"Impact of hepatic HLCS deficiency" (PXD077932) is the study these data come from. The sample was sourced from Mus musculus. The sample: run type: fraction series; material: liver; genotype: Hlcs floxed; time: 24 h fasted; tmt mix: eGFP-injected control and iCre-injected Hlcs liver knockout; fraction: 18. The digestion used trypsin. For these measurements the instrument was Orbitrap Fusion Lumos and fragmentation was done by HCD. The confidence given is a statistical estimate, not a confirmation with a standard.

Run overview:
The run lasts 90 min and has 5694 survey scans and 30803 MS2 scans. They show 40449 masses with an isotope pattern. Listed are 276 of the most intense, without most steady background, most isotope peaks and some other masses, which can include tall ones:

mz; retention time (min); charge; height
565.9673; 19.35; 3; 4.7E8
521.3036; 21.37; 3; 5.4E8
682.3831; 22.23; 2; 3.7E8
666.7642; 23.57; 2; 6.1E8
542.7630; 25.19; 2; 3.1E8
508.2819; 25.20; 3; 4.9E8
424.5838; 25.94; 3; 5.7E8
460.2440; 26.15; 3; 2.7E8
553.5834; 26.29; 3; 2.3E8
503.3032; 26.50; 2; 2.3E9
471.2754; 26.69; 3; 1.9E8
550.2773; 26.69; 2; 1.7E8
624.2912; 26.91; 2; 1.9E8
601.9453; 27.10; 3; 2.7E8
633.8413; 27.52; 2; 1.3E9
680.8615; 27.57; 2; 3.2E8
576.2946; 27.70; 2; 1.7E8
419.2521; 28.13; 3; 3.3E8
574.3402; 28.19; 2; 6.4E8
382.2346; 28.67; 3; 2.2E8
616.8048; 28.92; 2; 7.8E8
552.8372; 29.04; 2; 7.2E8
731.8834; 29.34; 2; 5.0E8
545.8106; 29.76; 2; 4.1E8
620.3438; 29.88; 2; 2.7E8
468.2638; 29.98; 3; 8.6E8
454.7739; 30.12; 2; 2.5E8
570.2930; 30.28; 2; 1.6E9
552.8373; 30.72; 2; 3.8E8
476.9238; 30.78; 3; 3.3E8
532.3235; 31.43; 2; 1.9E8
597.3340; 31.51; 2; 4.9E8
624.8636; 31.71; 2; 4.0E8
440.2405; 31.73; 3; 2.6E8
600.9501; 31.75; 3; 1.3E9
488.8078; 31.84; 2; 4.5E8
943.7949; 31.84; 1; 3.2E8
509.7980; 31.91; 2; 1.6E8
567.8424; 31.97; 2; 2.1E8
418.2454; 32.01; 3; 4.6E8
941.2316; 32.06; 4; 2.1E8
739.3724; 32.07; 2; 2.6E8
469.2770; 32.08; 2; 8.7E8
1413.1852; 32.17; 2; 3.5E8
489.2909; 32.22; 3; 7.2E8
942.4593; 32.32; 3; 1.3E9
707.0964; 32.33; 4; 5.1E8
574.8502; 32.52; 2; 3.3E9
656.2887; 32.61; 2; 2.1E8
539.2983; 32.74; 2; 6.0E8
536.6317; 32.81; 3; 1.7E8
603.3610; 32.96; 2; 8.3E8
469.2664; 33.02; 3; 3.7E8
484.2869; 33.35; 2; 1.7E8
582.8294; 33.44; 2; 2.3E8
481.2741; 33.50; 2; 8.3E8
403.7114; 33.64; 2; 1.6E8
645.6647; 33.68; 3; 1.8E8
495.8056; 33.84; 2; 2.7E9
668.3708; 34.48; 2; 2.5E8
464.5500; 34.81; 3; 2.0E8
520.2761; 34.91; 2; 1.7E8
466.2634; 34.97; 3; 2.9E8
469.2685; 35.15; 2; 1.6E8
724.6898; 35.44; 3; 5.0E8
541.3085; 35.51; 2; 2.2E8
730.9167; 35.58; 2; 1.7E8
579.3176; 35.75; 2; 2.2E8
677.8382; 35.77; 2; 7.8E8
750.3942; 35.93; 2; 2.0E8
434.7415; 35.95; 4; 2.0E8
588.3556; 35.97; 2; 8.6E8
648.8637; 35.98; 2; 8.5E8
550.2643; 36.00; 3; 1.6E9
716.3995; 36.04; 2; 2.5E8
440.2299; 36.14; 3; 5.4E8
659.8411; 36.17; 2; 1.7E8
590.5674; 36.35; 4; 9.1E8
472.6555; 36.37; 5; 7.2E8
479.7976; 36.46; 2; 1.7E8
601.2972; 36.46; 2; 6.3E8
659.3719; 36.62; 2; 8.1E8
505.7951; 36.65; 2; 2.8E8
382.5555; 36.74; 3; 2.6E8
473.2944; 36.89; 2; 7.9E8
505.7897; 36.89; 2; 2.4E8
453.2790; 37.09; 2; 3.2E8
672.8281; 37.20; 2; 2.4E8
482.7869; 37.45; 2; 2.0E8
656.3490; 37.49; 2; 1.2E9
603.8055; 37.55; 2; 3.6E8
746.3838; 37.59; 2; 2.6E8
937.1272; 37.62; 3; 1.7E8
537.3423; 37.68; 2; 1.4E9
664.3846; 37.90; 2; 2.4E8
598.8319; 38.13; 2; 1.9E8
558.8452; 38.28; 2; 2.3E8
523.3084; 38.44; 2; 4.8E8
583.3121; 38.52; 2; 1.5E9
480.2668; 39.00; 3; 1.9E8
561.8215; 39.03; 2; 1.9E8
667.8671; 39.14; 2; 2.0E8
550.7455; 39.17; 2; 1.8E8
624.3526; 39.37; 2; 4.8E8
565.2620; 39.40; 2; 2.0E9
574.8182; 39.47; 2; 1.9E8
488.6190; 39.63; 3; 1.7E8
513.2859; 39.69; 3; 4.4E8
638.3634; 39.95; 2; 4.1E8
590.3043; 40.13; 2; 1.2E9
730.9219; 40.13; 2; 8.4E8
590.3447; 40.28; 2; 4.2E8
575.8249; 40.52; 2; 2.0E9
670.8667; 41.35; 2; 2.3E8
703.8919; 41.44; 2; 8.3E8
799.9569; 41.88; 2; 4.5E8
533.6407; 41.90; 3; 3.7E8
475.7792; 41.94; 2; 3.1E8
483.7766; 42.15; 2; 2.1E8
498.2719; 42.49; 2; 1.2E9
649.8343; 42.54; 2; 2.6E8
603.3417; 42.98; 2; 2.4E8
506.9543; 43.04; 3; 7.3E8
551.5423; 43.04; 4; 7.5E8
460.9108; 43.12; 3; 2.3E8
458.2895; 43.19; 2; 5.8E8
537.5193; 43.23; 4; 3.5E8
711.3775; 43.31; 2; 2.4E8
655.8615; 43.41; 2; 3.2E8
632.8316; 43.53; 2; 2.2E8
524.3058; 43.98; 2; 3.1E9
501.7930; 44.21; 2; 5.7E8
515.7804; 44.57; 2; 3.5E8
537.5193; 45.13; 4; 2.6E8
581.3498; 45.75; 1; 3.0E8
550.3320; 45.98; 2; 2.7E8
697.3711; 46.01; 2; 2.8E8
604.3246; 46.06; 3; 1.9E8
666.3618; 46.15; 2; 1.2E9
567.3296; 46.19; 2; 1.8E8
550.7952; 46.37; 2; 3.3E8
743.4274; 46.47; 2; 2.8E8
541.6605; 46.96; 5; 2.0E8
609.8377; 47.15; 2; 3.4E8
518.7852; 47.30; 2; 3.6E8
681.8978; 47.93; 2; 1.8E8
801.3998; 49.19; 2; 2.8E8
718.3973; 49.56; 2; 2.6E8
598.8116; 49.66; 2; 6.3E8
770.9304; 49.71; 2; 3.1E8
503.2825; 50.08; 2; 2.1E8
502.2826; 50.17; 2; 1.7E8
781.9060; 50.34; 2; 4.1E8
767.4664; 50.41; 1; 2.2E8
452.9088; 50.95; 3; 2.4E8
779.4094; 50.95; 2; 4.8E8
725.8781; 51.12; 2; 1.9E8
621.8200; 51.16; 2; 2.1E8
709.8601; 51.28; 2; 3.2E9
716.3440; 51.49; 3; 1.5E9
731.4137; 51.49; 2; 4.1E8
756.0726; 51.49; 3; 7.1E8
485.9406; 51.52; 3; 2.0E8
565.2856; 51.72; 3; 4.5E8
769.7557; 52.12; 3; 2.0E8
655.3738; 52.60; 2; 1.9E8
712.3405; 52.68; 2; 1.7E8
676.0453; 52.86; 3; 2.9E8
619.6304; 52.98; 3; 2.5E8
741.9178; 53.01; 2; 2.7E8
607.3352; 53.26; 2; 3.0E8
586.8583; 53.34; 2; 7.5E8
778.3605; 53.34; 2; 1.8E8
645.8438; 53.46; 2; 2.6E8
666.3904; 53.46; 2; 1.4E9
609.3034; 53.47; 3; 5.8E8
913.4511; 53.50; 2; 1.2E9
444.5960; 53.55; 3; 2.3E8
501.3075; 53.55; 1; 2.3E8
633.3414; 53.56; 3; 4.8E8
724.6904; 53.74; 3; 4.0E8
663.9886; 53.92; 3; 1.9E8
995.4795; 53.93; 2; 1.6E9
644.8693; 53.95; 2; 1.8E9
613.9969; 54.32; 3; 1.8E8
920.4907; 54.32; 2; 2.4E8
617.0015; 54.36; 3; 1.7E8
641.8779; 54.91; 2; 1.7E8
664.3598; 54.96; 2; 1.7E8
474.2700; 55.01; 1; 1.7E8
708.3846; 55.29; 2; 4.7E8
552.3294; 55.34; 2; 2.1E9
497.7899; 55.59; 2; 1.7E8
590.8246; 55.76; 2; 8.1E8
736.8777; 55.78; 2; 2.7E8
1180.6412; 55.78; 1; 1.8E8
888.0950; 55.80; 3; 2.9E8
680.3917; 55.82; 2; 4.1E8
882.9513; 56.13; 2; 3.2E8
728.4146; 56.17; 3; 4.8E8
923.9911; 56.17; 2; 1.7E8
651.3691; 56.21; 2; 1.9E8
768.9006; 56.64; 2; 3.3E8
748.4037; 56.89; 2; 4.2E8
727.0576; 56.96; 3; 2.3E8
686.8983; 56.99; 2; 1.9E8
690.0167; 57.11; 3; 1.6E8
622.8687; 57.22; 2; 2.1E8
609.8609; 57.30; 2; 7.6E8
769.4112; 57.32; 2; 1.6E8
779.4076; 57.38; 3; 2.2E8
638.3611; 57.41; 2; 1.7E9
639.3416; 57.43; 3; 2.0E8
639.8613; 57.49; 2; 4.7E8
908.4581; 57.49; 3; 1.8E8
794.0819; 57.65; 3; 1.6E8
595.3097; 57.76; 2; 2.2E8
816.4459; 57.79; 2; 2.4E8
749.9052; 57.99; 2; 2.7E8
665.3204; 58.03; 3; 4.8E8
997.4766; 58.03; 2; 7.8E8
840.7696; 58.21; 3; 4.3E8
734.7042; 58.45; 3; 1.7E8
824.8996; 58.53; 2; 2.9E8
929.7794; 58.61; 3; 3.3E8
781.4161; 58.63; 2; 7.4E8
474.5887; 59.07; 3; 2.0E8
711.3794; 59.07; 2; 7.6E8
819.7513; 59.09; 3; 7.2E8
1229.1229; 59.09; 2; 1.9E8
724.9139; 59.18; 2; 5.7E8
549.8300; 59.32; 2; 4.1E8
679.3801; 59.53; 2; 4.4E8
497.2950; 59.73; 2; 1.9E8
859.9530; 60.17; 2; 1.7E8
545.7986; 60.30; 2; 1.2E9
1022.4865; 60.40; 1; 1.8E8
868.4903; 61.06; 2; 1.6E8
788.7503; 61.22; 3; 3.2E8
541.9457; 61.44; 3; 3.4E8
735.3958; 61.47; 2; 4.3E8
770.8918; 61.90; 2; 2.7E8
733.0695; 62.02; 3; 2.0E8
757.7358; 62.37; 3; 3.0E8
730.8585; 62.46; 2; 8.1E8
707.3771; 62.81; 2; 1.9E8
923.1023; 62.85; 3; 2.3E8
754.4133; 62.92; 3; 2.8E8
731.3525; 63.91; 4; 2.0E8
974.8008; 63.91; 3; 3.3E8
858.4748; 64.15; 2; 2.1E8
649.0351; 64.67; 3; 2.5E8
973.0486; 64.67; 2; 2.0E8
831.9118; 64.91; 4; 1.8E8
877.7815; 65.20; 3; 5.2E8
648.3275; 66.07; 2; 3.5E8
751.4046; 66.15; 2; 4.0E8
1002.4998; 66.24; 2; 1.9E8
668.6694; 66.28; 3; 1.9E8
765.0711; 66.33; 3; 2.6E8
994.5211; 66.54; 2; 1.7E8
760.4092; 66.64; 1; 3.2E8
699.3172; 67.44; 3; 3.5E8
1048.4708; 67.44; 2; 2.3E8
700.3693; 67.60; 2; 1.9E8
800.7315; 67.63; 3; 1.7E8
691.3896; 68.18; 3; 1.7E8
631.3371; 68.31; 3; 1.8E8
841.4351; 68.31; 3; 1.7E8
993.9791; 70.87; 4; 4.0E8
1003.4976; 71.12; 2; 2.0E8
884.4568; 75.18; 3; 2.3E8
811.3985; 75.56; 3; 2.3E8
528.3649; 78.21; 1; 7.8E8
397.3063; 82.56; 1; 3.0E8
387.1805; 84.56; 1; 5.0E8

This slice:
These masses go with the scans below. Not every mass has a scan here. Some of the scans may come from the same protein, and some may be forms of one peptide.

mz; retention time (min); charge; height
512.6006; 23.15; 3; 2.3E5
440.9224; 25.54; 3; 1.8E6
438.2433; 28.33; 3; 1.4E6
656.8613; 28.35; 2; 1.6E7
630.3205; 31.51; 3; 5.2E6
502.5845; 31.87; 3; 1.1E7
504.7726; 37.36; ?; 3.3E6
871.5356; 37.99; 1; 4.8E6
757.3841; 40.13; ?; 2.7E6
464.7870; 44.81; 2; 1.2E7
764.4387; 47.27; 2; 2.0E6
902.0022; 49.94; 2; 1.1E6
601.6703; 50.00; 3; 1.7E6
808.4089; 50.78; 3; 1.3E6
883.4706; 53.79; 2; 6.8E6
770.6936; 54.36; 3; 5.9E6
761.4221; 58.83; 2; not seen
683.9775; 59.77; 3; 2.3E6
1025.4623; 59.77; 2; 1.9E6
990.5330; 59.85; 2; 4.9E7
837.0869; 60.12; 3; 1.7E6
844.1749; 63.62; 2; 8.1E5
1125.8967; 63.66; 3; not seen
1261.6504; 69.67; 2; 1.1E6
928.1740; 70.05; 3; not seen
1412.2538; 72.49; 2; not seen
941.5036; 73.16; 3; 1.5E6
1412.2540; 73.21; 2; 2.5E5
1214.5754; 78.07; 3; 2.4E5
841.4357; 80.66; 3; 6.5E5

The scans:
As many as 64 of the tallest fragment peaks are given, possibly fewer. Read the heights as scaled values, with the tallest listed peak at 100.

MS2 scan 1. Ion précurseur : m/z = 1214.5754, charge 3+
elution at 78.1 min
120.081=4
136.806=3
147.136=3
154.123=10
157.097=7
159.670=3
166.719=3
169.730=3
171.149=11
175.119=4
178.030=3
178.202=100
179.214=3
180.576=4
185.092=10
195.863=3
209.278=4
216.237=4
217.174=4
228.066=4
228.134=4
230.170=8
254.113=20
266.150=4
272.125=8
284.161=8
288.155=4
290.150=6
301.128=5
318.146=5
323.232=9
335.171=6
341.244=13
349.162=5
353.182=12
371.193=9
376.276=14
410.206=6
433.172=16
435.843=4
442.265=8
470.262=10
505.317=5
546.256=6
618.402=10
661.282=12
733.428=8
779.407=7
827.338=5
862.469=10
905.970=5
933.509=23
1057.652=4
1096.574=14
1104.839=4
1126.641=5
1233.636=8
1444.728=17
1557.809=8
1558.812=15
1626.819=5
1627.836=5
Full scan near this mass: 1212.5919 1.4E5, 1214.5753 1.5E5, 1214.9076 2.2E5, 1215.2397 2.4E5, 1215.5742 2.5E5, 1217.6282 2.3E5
Peptide call: none found

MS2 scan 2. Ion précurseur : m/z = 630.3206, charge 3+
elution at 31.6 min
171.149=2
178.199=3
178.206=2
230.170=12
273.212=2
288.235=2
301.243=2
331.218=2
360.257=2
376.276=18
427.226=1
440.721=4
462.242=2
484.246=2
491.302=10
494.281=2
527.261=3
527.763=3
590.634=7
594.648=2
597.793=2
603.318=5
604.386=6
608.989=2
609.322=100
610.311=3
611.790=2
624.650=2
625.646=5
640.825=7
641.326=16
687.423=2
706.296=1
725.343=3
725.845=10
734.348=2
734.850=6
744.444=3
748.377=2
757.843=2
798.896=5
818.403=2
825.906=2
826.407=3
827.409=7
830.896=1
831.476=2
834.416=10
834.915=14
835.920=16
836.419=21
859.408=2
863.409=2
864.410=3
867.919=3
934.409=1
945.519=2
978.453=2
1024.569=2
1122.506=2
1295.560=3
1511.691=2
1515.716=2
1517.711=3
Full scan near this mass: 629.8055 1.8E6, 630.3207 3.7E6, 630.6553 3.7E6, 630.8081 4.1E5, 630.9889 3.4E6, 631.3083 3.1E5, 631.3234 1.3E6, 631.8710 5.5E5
Peptide call: (+229.16)-TYDRDNSGM(+15.99)IDK(+229.16) [very likely]
From: Programmed cell death protein 6 (Pdcd6, P12815)
Annotation: 230.170: intact tag, 331.218: b1, 376.276: y1, 440.721: b5^2, 491.302: y2, 494.281: b2, 604.386: y3, 608.989: p-CH4SO^3, 624.650: p-NH3^3, 640.825: y9^2, 687.423: y4-CH4SO, 744.444: y5-CH4SO, 748.377: b4-NH3, 831.476: y6-CH4SO, 863.409: b5-NH3, 864.410: b5-NH3 iso1, 945.519: y7-CH4SO

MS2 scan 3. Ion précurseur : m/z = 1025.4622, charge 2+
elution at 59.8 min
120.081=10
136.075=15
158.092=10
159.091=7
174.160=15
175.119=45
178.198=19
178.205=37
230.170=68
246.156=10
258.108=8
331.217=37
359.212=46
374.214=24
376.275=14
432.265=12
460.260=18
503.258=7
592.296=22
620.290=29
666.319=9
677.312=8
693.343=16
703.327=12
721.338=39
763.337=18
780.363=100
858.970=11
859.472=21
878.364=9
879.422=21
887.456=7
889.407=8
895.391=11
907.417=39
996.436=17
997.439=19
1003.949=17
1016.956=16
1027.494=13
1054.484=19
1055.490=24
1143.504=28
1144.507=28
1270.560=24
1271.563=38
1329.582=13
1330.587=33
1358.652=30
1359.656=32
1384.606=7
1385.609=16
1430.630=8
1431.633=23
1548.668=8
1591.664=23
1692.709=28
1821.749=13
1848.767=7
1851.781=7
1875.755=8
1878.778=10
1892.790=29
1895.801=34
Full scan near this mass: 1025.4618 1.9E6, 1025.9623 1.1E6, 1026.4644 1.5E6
Peptide call: (+229.16)-ETC(+57.02)TWFTDNYEQAR [near certain]
From: GDP-L-fucose synthase (Gfus, P23591)
Annotation: 120.081: immonium F, 136.075: immonium Y, 158.092: y1-NH3, 159.091: immonium W, 175.119: y1, 230.170: intact tag, 246.156: y2, 258.108: internal EQ, 331.217: a1, 359.212: b1, 374.214: y3, 432.265: a2, 460.260: b2, 503.258: y4, 592.296: a3, 620.290: b3, 666.319: y5, 693.343: a4, 703.327: b4-H2O, 721.338: b4, 763.337: y6-NH3, 780.363: y6, 878.364: y7-NH3, 879.422: a5, 889.407: b5-H2O, 895.391: y7, 907.417: b5, 996.436: y8, 997.439: y8 iso1, 1016.956: p-NH3^2, 1054.484: b6, 1055.490: b6 iso1, 1143.504: y9, 1144.507: y9 iso1, 1270.560: b8, 1329.582: y10, 1384.606: b9, 1430.630: y11

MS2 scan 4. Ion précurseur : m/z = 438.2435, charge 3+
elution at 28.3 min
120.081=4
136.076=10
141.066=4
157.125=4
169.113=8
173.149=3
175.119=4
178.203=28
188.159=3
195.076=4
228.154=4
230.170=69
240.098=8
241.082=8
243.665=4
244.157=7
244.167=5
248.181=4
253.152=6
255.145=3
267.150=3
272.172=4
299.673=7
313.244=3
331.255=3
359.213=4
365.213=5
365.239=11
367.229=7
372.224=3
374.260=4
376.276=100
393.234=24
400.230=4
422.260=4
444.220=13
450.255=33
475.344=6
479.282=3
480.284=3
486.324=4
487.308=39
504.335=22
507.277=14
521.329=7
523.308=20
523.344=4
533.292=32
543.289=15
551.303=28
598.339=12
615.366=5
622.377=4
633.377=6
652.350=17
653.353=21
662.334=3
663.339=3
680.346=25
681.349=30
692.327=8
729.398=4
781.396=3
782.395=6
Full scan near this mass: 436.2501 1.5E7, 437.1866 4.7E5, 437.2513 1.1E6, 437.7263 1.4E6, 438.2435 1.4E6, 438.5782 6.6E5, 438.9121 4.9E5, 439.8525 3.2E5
Peptide call: (+229.16)-YGTEEQK(+229.16) [near certain]
From: Acyl-CoA dehydrogenase family member 10 (Acad10, Q8K370)
Annotation: 136.076: immonium Y, 230.170: intact tag, 244.157: y2-NH3^2, 365.239: a1, 376.276: y1, 393.234: b1, 422.260: a2, 450.255: b2, 486.324: y2-H2O, 487.308: y2-NH3, 504.335: y2, 523.308: a3, 533.292: b3-H2O, 551.303: b3, 615.366: y3-H2O, 633.377: y3, 652.350: a4, 662.334: b4-H2O, 680.346: b4

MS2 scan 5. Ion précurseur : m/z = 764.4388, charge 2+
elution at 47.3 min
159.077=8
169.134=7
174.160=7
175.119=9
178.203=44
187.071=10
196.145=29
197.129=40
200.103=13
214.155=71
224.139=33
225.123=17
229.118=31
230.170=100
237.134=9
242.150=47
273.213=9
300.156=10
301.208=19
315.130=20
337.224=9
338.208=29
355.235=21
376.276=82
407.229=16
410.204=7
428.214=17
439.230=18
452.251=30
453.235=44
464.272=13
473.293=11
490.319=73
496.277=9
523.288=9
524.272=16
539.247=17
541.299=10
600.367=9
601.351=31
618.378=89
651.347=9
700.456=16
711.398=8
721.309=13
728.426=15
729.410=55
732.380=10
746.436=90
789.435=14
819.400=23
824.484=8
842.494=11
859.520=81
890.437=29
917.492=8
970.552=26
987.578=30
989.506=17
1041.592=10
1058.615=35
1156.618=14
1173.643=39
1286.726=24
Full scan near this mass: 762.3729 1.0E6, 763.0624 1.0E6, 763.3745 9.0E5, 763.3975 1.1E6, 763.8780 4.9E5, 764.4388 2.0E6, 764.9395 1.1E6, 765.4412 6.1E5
Peptide call: QLLDAQLQQNK(+229.16) [near certain]
From: Golgb1 protein (Golgb1, B2RWW2)
Annotation: 159.077: internal DA-CO, 187.071: internal DA, 200.103: internal AQ, 214.155: a2, 224.139: b2-H2O, 225.123: b2-NH3, 229.118: internal LD, 230.170: intact tag, 242.150: b2, 300.156: internal LDA, 315.130: internal DAQ, 337.224: b3-H2O, 338.208: b3-NH3, 355.235: b3, 376.276: y1, 428.214: internal LDAQ, 452.251: b4-H2O, 453.235: b4-NH3, 473.293: y2-NH3, 490.319: y2, 523.288: b5-H2O, 524.272: b5-NH3, 541.299: b5, 600.367: y3-H2O, 601.351: y3-NH3, 618.378: y3, 651.347: b6-H2O, 728.426: y4-H2O, 729.410: y4-NH3, 746.436: y4, 842.494: y5-NH3, 859.520: y5, 970.552: y6-NH3, 987.578: y6, 1041.592: y7-NH3, 1058.615: y7, 1156.618: y8-NH3, 1173.643: y8, 1286.726: y9

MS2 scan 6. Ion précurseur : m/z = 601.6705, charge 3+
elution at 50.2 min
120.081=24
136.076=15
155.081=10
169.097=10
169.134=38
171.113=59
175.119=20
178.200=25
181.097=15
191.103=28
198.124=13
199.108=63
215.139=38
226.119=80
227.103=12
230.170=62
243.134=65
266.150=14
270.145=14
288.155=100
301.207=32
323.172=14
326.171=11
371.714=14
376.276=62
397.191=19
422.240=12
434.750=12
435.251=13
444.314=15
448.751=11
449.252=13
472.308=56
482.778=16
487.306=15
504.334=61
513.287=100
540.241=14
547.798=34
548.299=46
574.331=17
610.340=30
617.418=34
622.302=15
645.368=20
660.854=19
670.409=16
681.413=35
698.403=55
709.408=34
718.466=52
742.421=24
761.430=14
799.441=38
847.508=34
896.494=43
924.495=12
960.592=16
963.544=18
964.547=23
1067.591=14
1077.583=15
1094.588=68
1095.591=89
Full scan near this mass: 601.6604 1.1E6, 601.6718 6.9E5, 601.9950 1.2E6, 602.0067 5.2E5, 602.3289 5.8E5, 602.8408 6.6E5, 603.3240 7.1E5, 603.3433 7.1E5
Peptide call: (+229.16)-APDPVPTPGPASAQLR [near certain]
From: Acyl-CoA (8-3)-desaturase (Fads1, Q920L1)
Annotation: 175.119: y1, 226.119: internal GPA, 230.170: intact tag, 301.207: b1, 323.172: internal PGPA, 371.714: y7^2, 448.751: y9^2, 513.287: b3, 547.798: y11^2, 548.299: y11^2 iso1, 574.331: y5, 610.340: b4, 645.368: y6, 681.413: a5, 709.408: b5, 742.421: y7, 799.441: y8, 896.494: y9, 1094.588: y11, 1095.591: y11 iso1

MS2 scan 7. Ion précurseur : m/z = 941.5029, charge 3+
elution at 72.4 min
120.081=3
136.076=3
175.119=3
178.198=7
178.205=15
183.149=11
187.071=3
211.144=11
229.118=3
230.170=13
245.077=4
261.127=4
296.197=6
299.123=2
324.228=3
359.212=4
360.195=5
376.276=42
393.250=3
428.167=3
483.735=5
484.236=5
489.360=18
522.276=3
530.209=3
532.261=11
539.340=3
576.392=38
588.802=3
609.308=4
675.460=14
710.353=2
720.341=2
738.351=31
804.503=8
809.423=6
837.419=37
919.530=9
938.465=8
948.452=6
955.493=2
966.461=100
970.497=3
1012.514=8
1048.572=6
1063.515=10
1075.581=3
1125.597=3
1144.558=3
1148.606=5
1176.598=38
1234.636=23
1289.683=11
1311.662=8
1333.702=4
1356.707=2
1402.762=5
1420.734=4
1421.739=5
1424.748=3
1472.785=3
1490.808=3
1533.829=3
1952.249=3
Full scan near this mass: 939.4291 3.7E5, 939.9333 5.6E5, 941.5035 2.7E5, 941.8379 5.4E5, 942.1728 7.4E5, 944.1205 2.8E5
Peptide call: (+229.16)-EYSEVEPIILSVGEEDEVSIK(+229.16) [near certain]
From: GDP-L-fucose synthase (Gfus, P23591)
Annotation: 136.076: immonium Y, 183.149: internal PI-CO, 187.071: internal GE, 211.144: internal PI, 229.118: internal EV, 230.170: intact tag, 245.077: internal ED, 324.228: internal PII, 359.212: b1, 376.276: y1, 489.360: y2, 522.276: b2, 576.392: y3, 609.308: b3, 675.460: y4, 710.353: a4, 720.341: b4-H2O, 738.351: b4, 804.503: y5, 809.423: a5, 837.419: b5, 919.530: y6, 938.465: a6, 948.452: b6-H2O, 966.461: b6, 1048.572: y7, 1063.515: b7, 1148.606: a8, 1176.598: b8, 1234.636: y9, 1289.683: b9, 1333.702: y10, 1402.762: b10, 1420.734: y11, 1421.739: y11 iso1, 1533.829: y12

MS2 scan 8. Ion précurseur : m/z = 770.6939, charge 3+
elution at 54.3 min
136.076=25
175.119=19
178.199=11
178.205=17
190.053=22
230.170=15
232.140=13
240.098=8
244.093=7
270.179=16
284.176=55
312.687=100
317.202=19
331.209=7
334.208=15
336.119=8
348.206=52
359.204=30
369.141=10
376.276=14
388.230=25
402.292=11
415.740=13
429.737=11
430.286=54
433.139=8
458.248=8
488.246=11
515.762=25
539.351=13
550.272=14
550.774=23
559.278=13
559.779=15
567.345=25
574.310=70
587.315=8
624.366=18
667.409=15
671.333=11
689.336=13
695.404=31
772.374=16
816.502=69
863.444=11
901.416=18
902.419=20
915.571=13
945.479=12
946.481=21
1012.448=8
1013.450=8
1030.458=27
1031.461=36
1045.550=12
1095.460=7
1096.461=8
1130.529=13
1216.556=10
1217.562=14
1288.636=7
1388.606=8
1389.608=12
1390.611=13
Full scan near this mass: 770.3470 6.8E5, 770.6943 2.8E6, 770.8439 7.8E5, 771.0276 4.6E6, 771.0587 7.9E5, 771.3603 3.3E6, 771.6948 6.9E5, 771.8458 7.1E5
Peptide call: (+229.16)-SLHGAYGDSVEEM(+15.99)DWGVGR [near certain]
From: Steryl-sulfatase (Sts, P50427)
Annotation: 136.076: immonium Y, 175.119: y1, 230.170: intact tag, 232.140: y2, 284.176: b3^2, 312.687: b4^2, 317.202: b1, 331.209: y3, 336.119: internal YGD, 348.206: b5^2, 388.230: y4, 402.292: a2, 429.737: b6^2, 430.286: b2, 458.248: b7^2, 515.762: b8^2, 539.351: a3, 550.272: b9-H2O^2, 559.278: b9^2, 559.779: b9^2 iso1, 567.345: b3, 574.310: y5, 624.366: b4, 667.409: a5, 689.336: y6, 695.404: b5, 772.374: y7-CH4SO, 901.416: y8-CH4SO, 902.419: y8-CH4SO iso1, 1030.458: y9-CH4SO, 1216.556: y11-CH4SO, 1217.562: y11-CH4SO iso1, 1388.606: y13-CH4SO, 1389.608: y13-CH4SO iso1, 1390.611: y13-CH4SO iso2

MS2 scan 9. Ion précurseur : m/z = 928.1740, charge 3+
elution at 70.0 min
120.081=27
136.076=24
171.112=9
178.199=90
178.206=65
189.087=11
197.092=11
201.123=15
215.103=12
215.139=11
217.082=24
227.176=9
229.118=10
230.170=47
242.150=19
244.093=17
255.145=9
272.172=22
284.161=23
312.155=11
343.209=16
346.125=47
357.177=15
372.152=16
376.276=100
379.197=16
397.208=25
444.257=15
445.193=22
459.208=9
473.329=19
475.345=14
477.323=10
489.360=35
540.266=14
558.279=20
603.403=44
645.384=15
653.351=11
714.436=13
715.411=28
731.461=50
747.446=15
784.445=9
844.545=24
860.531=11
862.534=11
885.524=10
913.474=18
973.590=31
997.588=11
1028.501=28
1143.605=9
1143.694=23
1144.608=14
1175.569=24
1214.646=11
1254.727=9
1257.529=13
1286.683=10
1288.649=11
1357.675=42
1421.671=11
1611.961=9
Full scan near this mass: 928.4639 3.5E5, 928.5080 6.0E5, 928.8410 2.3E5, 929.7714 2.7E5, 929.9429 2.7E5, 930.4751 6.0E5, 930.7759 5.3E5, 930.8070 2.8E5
Peptide call: SEEVLLLQDQINEQGLEIQNLK(+229.16) [near certain]
From: Golgb1 protein (Golgb1, B2RWW2)
Annotation: 189.087: a2, 217.082: b2, 230.170: intact tag, 346.125: b3, 357.177: internal LQD, 372.152: internal QDQ, 376.276: y1, 445.193: b4, 489.360: y2, 540.266: b5-H2O, 558.279: b5, 603.403: y3, 653.351: b6-H2O, 714.436: y4-NH3, 731.461: y4, 784.445: b7, 844.545: y5, 973.590: y6, 1143.694: y8, 1254.727: y9-NH3

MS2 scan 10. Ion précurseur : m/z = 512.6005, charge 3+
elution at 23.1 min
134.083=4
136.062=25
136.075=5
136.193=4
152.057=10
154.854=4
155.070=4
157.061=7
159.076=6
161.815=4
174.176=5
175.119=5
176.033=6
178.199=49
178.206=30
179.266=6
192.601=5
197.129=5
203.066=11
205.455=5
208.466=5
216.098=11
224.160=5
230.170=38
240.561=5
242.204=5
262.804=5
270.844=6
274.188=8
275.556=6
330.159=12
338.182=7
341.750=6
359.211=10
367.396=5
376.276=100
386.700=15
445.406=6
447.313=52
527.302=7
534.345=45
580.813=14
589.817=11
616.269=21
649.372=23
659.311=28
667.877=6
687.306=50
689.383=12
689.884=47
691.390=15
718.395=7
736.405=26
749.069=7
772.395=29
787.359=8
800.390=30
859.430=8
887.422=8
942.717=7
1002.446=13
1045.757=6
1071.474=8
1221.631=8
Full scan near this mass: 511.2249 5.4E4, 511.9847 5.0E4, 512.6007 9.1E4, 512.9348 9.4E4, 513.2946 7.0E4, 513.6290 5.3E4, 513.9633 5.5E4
Peptide call: SQERDALSDSAK(+229.16) [near certain]
From: Golgb1 protein (Golgb1, B2RWW2)
Annotation: 159.076: internal SA, 203.066: internal SD, 216.098: b2, 224.160: y2^2, 230.170: intact tag, 376.276: y1, 447.313: y2, 534.345: y3, 616.269: b5, 649.372: y4, 659.311: a6, 687.306: b6, 718.395: y5-H2O, 736.405: y5, 772.395: a7, 800.390: b7, 859.430: a8, 887.422: b8, 1002.446: b9, 1071.474: b10-H2O

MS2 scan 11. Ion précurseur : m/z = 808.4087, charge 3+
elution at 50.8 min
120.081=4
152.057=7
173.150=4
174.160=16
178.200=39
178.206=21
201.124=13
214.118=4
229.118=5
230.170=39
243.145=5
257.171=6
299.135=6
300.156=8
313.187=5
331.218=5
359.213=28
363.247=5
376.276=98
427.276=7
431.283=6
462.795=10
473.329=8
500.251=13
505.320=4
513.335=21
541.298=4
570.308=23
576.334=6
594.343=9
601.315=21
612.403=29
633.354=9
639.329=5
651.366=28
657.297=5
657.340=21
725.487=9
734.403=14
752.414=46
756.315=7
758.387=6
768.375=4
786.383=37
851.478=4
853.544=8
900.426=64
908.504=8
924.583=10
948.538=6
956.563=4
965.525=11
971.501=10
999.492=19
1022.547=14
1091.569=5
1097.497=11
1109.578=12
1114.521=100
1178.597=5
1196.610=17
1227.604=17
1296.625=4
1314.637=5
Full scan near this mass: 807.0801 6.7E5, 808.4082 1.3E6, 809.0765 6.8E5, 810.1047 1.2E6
Peptide call: (+229.16)-EPNSENVDISSGGGVTGW(+31.99)K(+229.16) [very likely]
From: Ras-related protein Rab-10 (Rab10, P61027)
Annotation: 201.124: internal IS, 214.118: internal NV, 229.118: internal DI, 230.170: intact tag, 299.135: internal PNS, 331.218: a1, 359.213: b1, 376.276: y1, 570.308: b3, 576.334: y2-H2O, 594.343: y2, 633.354: y3-H2O, 639.329: b4-H2O, 651.366: y3, 657.340: b4, 734.403: y4-H2O, 752.414: y4, 758.387: a5, 768.375: b5-H2O, 786.383: b5, 851.478: y5, 900.426: b6, 908.504: y6, 965.525: y7, 971.501: a7, 999.492: b7, 1022.547: y8, 1091.569: y9-H2O, 1097.497: b8-NH3, 1109.578: y9, 1114.521: b8, 1178.597: y10-H2O, 1196.610: y10, 1227.604: b9, 1296.625: b10-H2O, 1314.637: b10

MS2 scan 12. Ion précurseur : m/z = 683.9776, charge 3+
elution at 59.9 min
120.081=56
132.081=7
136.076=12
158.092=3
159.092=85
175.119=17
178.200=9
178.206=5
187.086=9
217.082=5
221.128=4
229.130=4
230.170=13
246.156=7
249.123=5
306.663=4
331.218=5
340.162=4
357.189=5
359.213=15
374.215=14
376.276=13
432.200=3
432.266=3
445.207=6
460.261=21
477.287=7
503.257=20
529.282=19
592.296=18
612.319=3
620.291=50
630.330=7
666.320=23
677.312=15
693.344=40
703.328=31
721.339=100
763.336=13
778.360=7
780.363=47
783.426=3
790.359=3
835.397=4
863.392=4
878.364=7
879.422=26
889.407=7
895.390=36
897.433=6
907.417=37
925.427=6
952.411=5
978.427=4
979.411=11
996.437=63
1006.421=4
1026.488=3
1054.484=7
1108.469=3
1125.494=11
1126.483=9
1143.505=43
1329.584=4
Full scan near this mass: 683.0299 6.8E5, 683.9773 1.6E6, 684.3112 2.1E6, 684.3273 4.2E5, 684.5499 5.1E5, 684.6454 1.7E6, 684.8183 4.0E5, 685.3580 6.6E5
The same neutral mass as scan 3, at another charge and at about the same time. Recurring here: scan 3's y3, y4, y5, y6, y7, y8, y9 and y10.
Peptide call: (+229.16)-ETC(+57.02)TWFTDNYEQAR [near certain]
From: GDP-L-fucose synthase (Gfus, P23591)
Annotation: 120.081: immonium F, 136.076: immonium Y, 158.092: y1-NH3, 159.092: immonium W, 175.119: y1, 217.082: internal TD, 221.128: internal FT-CO, 229.130: y2-NH3, 230.170: intact tag, 246.156: y2, 249.123: internal FT, 331.218: a1, 357.189: y3-NH3, 359.213: b1, 374.215: y3, 432.266: a2, 460.261: b2, 503.257: y4, 592.296: a3, 620.291: b3, 666.320: y5, 693.344: a4, 703.328: b4-H2O, 721.339: b4, 763.336: y6-NH3, 780.363: y6, 878.364: y7-NH3, 879.422: a5, 889.407: b5-H2O, 895.390: y7, 907.417: b5, 978.427: y8-H2O, 979.411: y8-NH3, 996.437: y8, 1026.488: a6, 1054.484: b6, 1125.494: y9-H2O, 1126.483: y9-NH3, 1143.505: y9, 1329.584: y10

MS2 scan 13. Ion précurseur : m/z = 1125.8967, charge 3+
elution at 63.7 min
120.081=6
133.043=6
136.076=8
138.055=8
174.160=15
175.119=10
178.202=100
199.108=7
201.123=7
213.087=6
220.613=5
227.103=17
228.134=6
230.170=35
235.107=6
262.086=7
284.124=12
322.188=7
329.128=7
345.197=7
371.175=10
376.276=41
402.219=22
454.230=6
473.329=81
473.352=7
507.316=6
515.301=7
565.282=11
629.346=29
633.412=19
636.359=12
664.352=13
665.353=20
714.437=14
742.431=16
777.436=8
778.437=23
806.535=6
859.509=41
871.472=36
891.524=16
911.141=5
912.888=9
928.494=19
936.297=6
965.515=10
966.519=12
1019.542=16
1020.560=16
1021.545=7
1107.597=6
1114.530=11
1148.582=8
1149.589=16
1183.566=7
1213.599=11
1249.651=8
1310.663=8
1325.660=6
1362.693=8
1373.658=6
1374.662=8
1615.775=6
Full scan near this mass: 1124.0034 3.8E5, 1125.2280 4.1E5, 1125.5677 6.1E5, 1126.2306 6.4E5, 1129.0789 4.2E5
Peptide call: (+229.16)-GDINIEGPSM(+15.99)NIEGPELNVEC(+57.02)PEGSLK(+229.16) via the M+3 peak [likely]; (+229.16)-GDINIEGPSM(+15.99)NIEGPELN(+0.98)VEC(+57.02)PEGSLK(+229.16) via the M+2 peak [long shot]
From: AHNAK nucleoprotein (Ahnak, E9Q616)
Annotation (top candidate): 133.043: immonium C(cam), 230.170: intact tag, 284.124: internal EGP, 376.276: y1, 402.219: b2, 454.230: internal PELN, 515.301: b3, 629.346: b4, 633.412: y4, 714.437: a5, 742.431: b5, 859.509: y6, 871.472: b6, 928.494: b7, 1019.542: y7, 1148.582: y8, 1149.589: y8 iso1, 1373.658: b11, 1374.662: b11 iso1, 1615.775: b13

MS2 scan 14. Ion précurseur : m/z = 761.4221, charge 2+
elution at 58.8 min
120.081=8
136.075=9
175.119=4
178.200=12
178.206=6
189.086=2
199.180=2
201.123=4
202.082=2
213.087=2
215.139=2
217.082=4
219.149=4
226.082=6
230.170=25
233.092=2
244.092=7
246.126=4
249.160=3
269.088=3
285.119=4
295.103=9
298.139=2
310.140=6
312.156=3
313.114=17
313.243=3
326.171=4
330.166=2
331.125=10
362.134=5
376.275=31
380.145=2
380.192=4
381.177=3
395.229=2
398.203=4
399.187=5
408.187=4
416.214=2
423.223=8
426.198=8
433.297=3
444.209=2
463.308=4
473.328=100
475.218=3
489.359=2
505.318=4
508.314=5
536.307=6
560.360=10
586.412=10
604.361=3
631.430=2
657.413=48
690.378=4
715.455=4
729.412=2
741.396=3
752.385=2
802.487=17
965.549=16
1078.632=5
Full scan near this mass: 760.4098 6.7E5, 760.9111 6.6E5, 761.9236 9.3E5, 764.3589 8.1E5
Peptide call: ENSLLYSEIPK(+229.16) [near certain]
From: Dipeptidyl peptidase 9 (Dpp9, Q8BVG4)
Annotation: 136.075: immonium Y, 189.086: internal SE-CO, 201.123: internal SL, 202.082: internal NS, 217.082: internal SE, 226.082: b2-H2O, 230.170: intact tag, 244.092: b2, 312.156: internal SEI-H2O, 313.114: b3-H2O, 330.166: internal SEI, 331.125: b3, 362.134: internal YSE-H2O, 376.275: y1, 380.145: internal YSE, 416.214: a4, 426.198: b4-H2O, 444.209: b4, 473.328: y2, 586.412: y3, 715.455: y4, 802.487: y5, 965.549: y6, 1078.632: y7

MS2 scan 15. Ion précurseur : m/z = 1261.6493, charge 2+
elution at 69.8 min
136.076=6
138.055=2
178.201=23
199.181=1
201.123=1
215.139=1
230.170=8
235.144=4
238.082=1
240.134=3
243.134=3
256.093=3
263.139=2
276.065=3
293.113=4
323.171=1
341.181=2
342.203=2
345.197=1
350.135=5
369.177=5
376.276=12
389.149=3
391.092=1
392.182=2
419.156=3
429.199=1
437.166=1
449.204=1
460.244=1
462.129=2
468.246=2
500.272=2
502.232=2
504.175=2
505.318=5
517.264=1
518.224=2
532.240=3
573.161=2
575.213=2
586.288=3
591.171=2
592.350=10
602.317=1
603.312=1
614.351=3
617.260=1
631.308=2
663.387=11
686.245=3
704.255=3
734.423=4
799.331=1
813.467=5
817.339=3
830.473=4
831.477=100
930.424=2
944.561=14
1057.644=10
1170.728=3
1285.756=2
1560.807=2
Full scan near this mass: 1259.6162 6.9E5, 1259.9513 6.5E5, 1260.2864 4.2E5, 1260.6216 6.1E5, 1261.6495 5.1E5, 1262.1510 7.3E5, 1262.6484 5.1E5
Peptide call: VYEGSILEADC(+57.02)DILIPAASEK(+229.16) [near certain]
From: Glutamate dehydrogenase 1, mitochondrial (Glud1, P26443)
Annotation: 136.076: immonium Y, 201.123: internal SI, 215.139: internal LE-CO, 230.170: intact tag, 235.144: a2, 240.134: internal PAA, 243.134: internal LE, 263.139: b2, 276.065: internal DC(+57.02), 293.113: internal YE, 342.203: internal DIL, 350.135: internal YEG, 376.276: y1, 389.149: internal C(+57.02)DI, 391.092: internal DC(+57.02)D, 392.182: b3, 429.199: internal LEAD, 437.166: internal YEGS, 449.204: b4, 462.129: internal ADC(+57.02)D, 502.232: internal C(+57.02)DIL, 504.175: internal DC(+57.02)DI, 505.318: y2, 518.224: b5-H2O, 592.350: y3, 631.308: b6-H2O, 663.387: y4, 734.423: y5, 813.467: y6-H2O, 831.477: y6, 944.561: y7, 1057.644: y8, 1170.728: y9, 1285.756: y10, 1560.807: y12

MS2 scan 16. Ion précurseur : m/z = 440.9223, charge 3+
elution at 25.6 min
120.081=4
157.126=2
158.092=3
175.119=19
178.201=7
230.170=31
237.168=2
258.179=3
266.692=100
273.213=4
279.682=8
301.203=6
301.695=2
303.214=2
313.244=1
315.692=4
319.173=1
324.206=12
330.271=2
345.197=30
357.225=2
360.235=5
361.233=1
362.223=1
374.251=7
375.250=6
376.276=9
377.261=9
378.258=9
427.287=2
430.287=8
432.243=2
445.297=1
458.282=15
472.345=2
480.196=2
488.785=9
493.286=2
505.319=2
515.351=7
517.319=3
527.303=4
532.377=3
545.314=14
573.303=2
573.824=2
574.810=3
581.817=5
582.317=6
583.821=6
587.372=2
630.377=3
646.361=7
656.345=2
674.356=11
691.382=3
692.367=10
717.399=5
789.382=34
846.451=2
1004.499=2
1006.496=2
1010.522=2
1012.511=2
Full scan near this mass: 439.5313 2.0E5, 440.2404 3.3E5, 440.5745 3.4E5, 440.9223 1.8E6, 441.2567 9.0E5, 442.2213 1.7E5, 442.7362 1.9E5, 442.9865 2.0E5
Peptide call: (+229.16)-DISEN(+0.98)K(+229.16)R [near certain]
From: Heat shock cognate 71 kDa protein (Hspa8, P63017)
Annotation: 158.092: y1-NH3, 175.119: y1, 230.170: intact tag, 258.179: y2-NH3^2, 266.692: y2^2, 315.692: y3-NH3^2, 324.206: y3^2, 345.197: b1, 430.287: a2, 432.243: y5^2, 458.282: b2, 488.785: y6^2, 515.351: y2-NH3, 517.319: a3, 527.303: b3-H2O, 532.377: y2, 545.314: b3, 573.824: b6^2, 630.377: y3-NH3, 646.361: a4, 656.345: b4-H2O, 674.356: b4, 789.382: b5, 846.451: y5-NH3

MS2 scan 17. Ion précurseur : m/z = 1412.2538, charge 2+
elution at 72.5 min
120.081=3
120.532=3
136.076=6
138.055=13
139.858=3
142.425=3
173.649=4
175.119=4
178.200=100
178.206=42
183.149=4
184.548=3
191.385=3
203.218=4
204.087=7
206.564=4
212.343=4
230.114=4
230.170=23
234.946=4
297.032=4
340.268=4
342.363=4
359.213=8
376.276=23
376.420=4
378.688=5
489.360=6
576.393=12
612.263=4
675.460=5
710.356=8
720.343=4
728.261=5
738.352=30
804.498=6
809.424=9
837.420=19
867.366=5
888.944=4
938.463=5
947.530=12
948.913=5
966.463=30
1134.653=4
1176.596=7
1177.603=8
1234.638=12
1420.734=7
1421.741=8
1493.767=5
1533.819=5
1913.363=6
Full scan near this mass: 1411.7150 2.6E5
Peptide call: (+229.16)-EYSEVEPIILSVGEEDEVSIK(+229.16) via the M+1 peak [near certain]
From: GDP-L-fucose synthase (Gfus, P23591)
Annotation: 136.076: immonium Y, 230.170: intact tag, 359.213: b1, 376.276: y1, 489.360: y2, 576.393: y3, 675.460: y4, 710.356: a4, 720.343: b4-H2O, 738.352: b4, 804.498: y5, 809.424: a5, 837.420: b5, 938.463: a6, 966.463: b6, 1176.596: b8, 1177.603: b8 iso1, 1234.638: y9, 1420.734: y11, 1421.741: y11 iso1, 1533.819: y12

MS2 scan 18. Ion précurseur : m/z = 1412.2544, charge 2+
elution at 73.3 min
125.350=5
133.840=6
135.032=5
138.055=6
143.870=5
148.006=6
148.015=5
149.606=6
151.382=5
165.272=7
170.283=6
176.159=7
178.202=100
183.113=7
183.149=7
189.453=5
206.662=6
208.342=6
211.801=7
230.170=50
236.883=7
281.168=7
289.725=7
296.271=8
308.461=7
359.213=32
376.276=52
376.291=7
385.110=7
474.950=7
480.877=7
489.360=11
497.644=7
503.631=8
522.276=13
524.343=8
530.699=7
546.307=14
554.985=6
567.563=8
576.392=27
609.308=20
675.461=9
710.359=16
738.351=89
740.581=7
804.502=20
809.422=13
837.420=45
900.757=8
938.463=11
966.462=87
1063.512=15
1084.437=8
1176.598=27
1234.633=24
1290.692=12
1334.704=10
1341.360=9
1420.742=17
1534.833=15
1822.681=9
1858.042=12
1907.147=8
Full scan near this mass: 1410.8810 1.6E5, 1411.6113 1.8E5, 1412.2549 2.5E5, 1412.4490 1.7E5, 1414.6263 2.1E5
Peptide call: (+229.16)-EYSEVEPIILSVGEEDEVSIK(+229.16) via the M+1 peak [near certain]
From: GDP-L-fucose synthase (Gfus, P23591)
Annotation: 230.170: intact tag, 359.213: b1, 376.276: y1, 489.360: y2, 522.276: b2, 524.343: internal PIILS, 576.392: y3, 609.308: b3, 675.461: y4, 710.359: a4, 738.351: b4, 804.502: y5, 809.422: a5, 837.420: b5, 938.463: a6, 966.462: b6, 1063.512: b7, 1176.598: b8, 1234.633: y9, 1420.742: y11

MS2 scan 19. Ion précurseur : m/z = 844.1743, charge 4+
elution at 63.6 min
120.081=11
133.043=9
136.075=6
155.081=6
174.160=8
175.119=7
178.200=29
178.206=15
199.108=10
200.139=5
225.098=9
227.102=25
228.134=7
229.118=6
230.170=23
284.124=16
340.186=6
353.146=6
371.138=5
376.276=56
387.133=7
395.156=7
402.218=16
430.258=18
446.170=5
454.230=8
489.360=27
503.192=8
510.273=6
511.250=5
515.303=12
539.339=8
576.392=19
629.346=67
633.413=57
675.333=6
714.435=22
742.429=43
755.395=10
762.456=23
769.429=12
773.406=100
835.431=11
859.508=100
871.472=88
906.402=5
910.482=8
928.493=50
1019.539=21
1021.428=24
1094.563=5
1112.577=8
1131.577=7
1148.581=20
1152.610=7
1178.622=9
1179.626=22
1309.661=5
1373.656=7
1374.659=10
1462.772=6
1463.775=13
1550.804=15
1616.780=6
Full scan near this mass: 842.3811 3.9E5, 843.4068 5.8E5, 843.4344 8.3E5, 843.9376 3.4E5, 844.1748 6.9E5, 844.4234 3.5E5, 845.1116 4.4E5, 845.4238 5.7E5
Peptide call: (+229.16)-GDINIEGPSM(+15.99)NIEGPELNVEC(+57.02)PEGSLK(+229.16) via the M+1 peak [near certain]
From: AHNAK nucleoprotein (Ahnak, E9Q616)
Annotation: 133.043: immonium C(cam), 155.081: internal GP, 199.108: internal PE-CO, 200.139: internal IN-CO, 227.102: internal PE, 228.134: internal IN, 229.118: internal DI, 230.170: intact tag, 284.124: internal EGP, 340.186: internal PEL, 376.276: y1, 387.133: internal EC(+57.02)P, 402.218: b2, 430.258: y6^2, 446.170: internal PSM(+15.99)N, 454.230: internal PELN, 489.360: y2, 503.192: internal NVEC(+57.02), 510.273: y7^2, 515.303: b3, 576.392: y3, 629.346: b4, 633.413: y4, 714.435: a5, 742.429: b5, 762.456: y5, 859.508: y6, 871.472: b6, 910.482: b7-H2O, 928.493: b7, 1019.539: y7, 1094.563: b9-H2O, 1112.577: b9, 1148.581: y8, 1309.661: b11-CH4SO, 1373.656: b11, 1374.659: b11 iso1

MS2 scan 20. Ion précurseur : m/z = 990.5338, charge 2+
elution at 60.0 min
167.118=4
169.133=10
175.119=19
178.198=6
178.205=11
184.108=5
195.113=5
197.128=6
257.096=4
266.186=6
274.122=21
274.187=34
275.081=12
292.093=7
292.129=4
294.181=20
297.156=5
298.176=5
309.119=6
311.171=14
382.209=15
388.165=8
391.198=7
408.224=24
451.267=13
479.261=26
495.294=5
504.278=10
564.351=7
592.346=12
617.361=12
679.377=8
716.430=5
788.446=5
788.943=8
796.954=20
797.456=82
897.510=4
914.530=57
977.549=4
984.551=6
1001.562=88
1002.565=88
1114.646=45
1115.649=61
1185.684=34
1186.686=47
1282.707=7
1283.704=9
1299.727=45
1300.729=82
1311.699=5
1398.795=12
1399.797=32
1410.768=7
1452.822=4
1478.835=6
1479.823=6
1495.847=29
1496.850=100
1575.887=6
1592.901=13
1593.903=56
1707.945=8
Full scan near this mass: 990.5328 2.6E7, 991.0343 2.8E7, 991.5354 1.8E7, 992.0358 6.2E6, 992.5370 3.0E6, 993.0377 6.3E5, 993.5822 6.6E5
Peptide call: no reliable match

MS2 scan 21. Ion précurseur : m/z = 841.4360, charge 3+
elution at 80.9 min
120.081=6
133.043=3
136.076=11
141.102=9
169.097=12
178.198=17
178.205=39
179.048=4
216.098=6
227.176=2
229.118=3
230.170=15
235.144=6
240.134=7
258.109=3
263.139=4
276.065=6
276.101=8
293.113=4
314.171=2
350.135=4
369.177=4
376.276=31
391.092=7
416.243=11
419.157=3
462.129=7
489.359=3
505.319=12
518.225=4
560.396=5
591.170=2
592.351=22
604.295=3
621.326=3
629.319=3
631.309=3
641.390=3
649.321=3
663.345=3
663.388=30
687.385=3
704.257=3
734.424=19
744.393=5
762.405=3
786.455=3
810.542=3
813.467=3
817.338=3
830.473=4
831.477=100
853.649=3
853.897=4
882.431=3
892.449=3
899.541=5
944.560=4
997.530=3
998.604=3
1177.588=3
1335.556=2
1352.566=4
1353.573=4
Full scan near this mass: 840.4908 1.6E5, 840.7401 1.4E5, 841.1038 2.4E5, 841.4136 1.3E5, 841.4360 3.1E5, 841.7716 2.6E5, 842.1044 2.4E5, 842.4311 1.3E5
Same neutral mass as scan 15, at another charge, but 11 min later. The peaks in common include that scan's b2, y1, y2, y3, y4, y5, y6 and y7.
Peptide call: VYEGSILEADC(+57.02)DILIPAASEK(+229.16) [near certain]
From: Glutamate dehydrogenase 1, mitochondrial (Glud1, P26443)
Annotation: 133.043: immonium C(cam), 136.076: immonium Y, 141.102: internal PA-CO, 169.097: internal PA, 227.176: internal IL, 229.118: internal DI, 230.170: intact tag, 235.144: a2, 240.134: internal PAA, 263.139: b2, 276.065: internal DC(+57.02), 293.113: internal YE, 314.171: internal LEA, 350.135: internal YEG, 376.276: y1, 391.092: internal DC(+57.02)D, 416.243: y6^2, 462.129: internal ADC(+57.02)D, 505.319: y2, 518.225: b5-H2O, 592.351: y3, 621.326: a6, 631.309: b6-H2O, 649.321: b6, 663.388: y4, 734.424: y5, 744.393: b7-H2O, 762.405: b7, 813.467: y6-H2O, 831.477: y6, 944.560: y7, 1352.566: b12, 1353.573: b12 iso1

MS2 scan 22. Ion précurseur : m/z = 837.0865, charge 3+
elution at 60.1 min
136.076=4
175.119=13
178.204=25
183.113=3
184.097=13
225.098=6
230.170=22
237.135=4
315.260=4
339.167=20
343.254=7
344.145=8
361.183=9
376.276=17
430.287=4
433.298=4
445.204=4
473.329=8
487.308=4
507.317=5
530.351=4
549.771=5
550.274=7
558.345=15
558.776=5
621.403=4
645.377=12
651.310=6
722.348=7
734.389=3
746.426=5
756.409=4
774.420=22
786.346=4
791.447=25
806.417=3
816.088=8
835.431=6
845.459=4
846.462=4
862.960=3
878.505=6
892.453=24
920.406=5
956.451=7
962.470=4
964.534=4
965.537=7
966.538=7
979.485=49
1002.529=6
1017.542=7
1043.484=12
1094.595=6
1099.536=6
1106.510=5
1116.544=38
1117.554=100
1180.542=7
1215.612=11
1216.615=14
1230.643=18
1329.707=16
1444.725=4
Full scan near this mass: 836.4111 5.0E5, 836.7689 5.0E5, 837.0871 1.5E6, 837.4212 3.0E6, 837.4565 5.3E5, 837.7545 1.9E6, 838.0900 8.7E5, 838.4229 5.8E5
Peptide call: (+229.16)-ISGASEK(+100.02)DIVHSGLAYTM(+15.99)ER [very likely]
From: Glutamate dehydrogenase 1, mitochondrial (Glud1, P26443)
Annotation: 136.076: immonium Y, 175.119: y1, 230.170: intact tag, 315.260: a1, 343.254: b1, 430.287: b2, 487.308: b3, 530.351: a4, 550.274: b8-H2O^2, 558.345: b4, 645.377: b5, 651.310: y5-CH4SO, 722.348: y6-CH4SO, 746.426: a6, 756.409: b6-H2O, 774.420: b6, 786.346: y6, 835.431: y7-CH4SO, 892.453: y8-CH4SO, 956.451: y8, 979.485: y9-CH4SO, 1002.529: b7, 1043.484: y9, 1116.544: y10-CH4SO, 1117.554: b8, 1180.542: y10, 1215.612: y11-CH4SO, 1216.615: y11-CH4SO iso1, 1230.643: b9, 1329.707: b10

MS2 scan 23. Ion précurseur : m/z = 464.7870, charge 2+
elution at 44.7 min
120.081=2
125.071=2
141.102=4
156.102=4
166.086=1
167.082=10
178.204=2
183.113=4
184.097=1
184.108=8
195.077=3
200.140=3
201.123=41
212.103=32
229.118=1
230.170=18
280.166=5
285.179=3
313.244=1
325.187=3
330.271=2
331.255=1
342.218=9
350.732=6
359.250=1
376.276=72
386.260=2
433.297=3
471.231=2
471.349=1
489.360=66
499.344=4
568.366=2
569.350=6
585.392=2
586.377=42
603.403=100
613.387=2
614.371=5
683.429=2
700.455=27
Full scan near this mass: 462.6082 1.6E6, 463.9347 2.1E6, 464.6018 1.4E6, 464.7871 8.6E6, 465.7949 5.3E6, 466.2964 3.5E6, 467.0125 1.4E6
Peptide call: GPGIDIK(+229.16) [very likely]
From: AHNAK nucleoprotein (Ahnak, E9Q616)
Annotation: 184.108: a3, 201.123: internal ID-CO, 212.103: b3, 229.118: internal ID, 230.170: intact tag, 325.187: b4, 350.732: y4-NH3^2, 359.250: y1-NH3, 376.276: y1, 471.349: y2-H2O, 489.360: y2, 586.377: y3-H2O, 700.455: y4-NH3

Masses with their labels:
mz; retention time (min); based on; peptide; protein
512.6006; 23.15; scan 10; SQERDALSDSAK(+229.16); Golgb1
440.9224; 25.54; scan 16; (+229.16)-DISEN(+0.98)K(+229.16)R; Hspa8
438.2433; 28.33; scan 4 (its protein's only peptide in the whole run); (+229.16)-YGTEEQK(+229.16); Acad10 (rests on one peptide)
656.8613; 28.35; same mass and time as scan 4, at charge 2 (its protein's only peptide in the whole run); (+229.16)-YGTEEQK(+229.16); Acad10 (rests on one peptide)
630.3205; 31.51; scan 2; (+229.16)-TYDRDNSGM(+15.99)IDK(+229.16); Pdcd6
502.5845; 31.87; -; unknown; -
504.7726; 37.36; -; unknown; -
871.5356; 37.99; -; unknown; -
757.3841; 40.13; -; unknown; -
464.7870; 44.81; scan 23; GPGIDIK(+229.16); Ahnak
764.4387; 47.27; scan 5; QLLDAQLQQNK(+229.16); Golgb1
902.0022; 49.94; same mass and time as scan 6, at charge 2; (+229.16)-APDPVPTPGPASAQLR; Fads1
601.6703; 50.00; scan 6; (+229.16)-APDPVPTPGPASAQLR; Fads1
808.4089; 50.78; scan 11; (+229.16)-EPNSENVDISSGGGVTGW(+31.99)K(+229.16); Rab10
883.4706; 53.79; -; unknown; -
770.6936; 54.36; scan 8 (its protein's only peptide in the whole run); (+229.16)-SLHGAYGDSVEEM(+15.99)DWGVGR; Sts (rests on one peptide)
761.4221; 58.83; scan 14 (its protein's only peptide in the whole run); ENSLLYSEIPK(+229.16); Dpp9 (rests on one peptide)
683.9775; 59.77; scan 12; (+229.16)-ETC(+57.02)TWFTDNYEQAR; Gfus
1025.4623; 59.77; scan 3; (+229.16)-ETC(+57.02)TWFTDNYEQAR; Gfus
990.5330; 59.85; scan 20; unknown; -
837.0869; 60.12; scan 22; (+229.16)-ISGASEK(+100.02)DIVHSGLAYTM(+15.99)ER; Glud1
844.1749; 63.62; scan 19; (+229.16)-GDINIEGPSM(+15.99)NIEGPELNVEC(+57.02)PEGSLK(+229.16) via the M+1 peak; Ahnak
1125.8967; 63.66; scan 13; (+229.16)-GDINIEGPSM(+15.99)NIEGPELNVEC(+57.02)PEGSLK(+229.16) via the M+3 peak (uncertain); Ahnak
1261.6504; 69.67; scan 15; VYEGSILEADC(+57.02)DILIPAASEK(+229.16); Glud1
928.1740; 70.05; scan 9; SEEVLLLQDQINEQGLEIQNLK(+229.16); Golgb1
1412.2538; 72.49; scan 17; (+229.16)-EYSEVEPIILSVGEEDEVSIK(+229.16) via the M+1 peak; Gfus
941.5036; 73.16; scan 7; (+229.16)-EYSEVEPIILSVGEEDEVSIK(+229.16); Gfus
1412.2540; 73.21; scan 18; (+229.16)-EYSEVEPIILSVGEEDEVSIK(+229.16) via the M+1 peak; Gfus
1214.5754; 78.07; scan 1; unknown; -
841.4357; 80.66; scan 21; VYEGSILEADC(+57.02)DILIPAASEK(+229.16); Glud1

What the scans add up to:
- Scans 3, 7, 12, 17 and 18: 2 peptides of GDP-L-fucose synthase (Gfus, P23591). These scans cover residues 233-253 and 307-320 of its 321 residues.
- Scans 5, 9 and 10: 3 peptides of Golgb1 protein (Golgb1, B2RWW2). These scans cover residues 1325-1346, 1785-1796 and 2541-2551 of its 3238 residues.
- Scans 13, 19 and 23: 2 peptides of AHNAK nucleoprotein (Ahnak, E9Q616). These scans cover residues 3229-3255 and 4194-4200 of its 5656 residues.
- Scans 15, 21 and 22: 2 peptides of Glutamate dehydrogenase 1, mitochondrial (Glud1, P26443). These scans cover residues 366-386 and 497-516 of its 558 residues.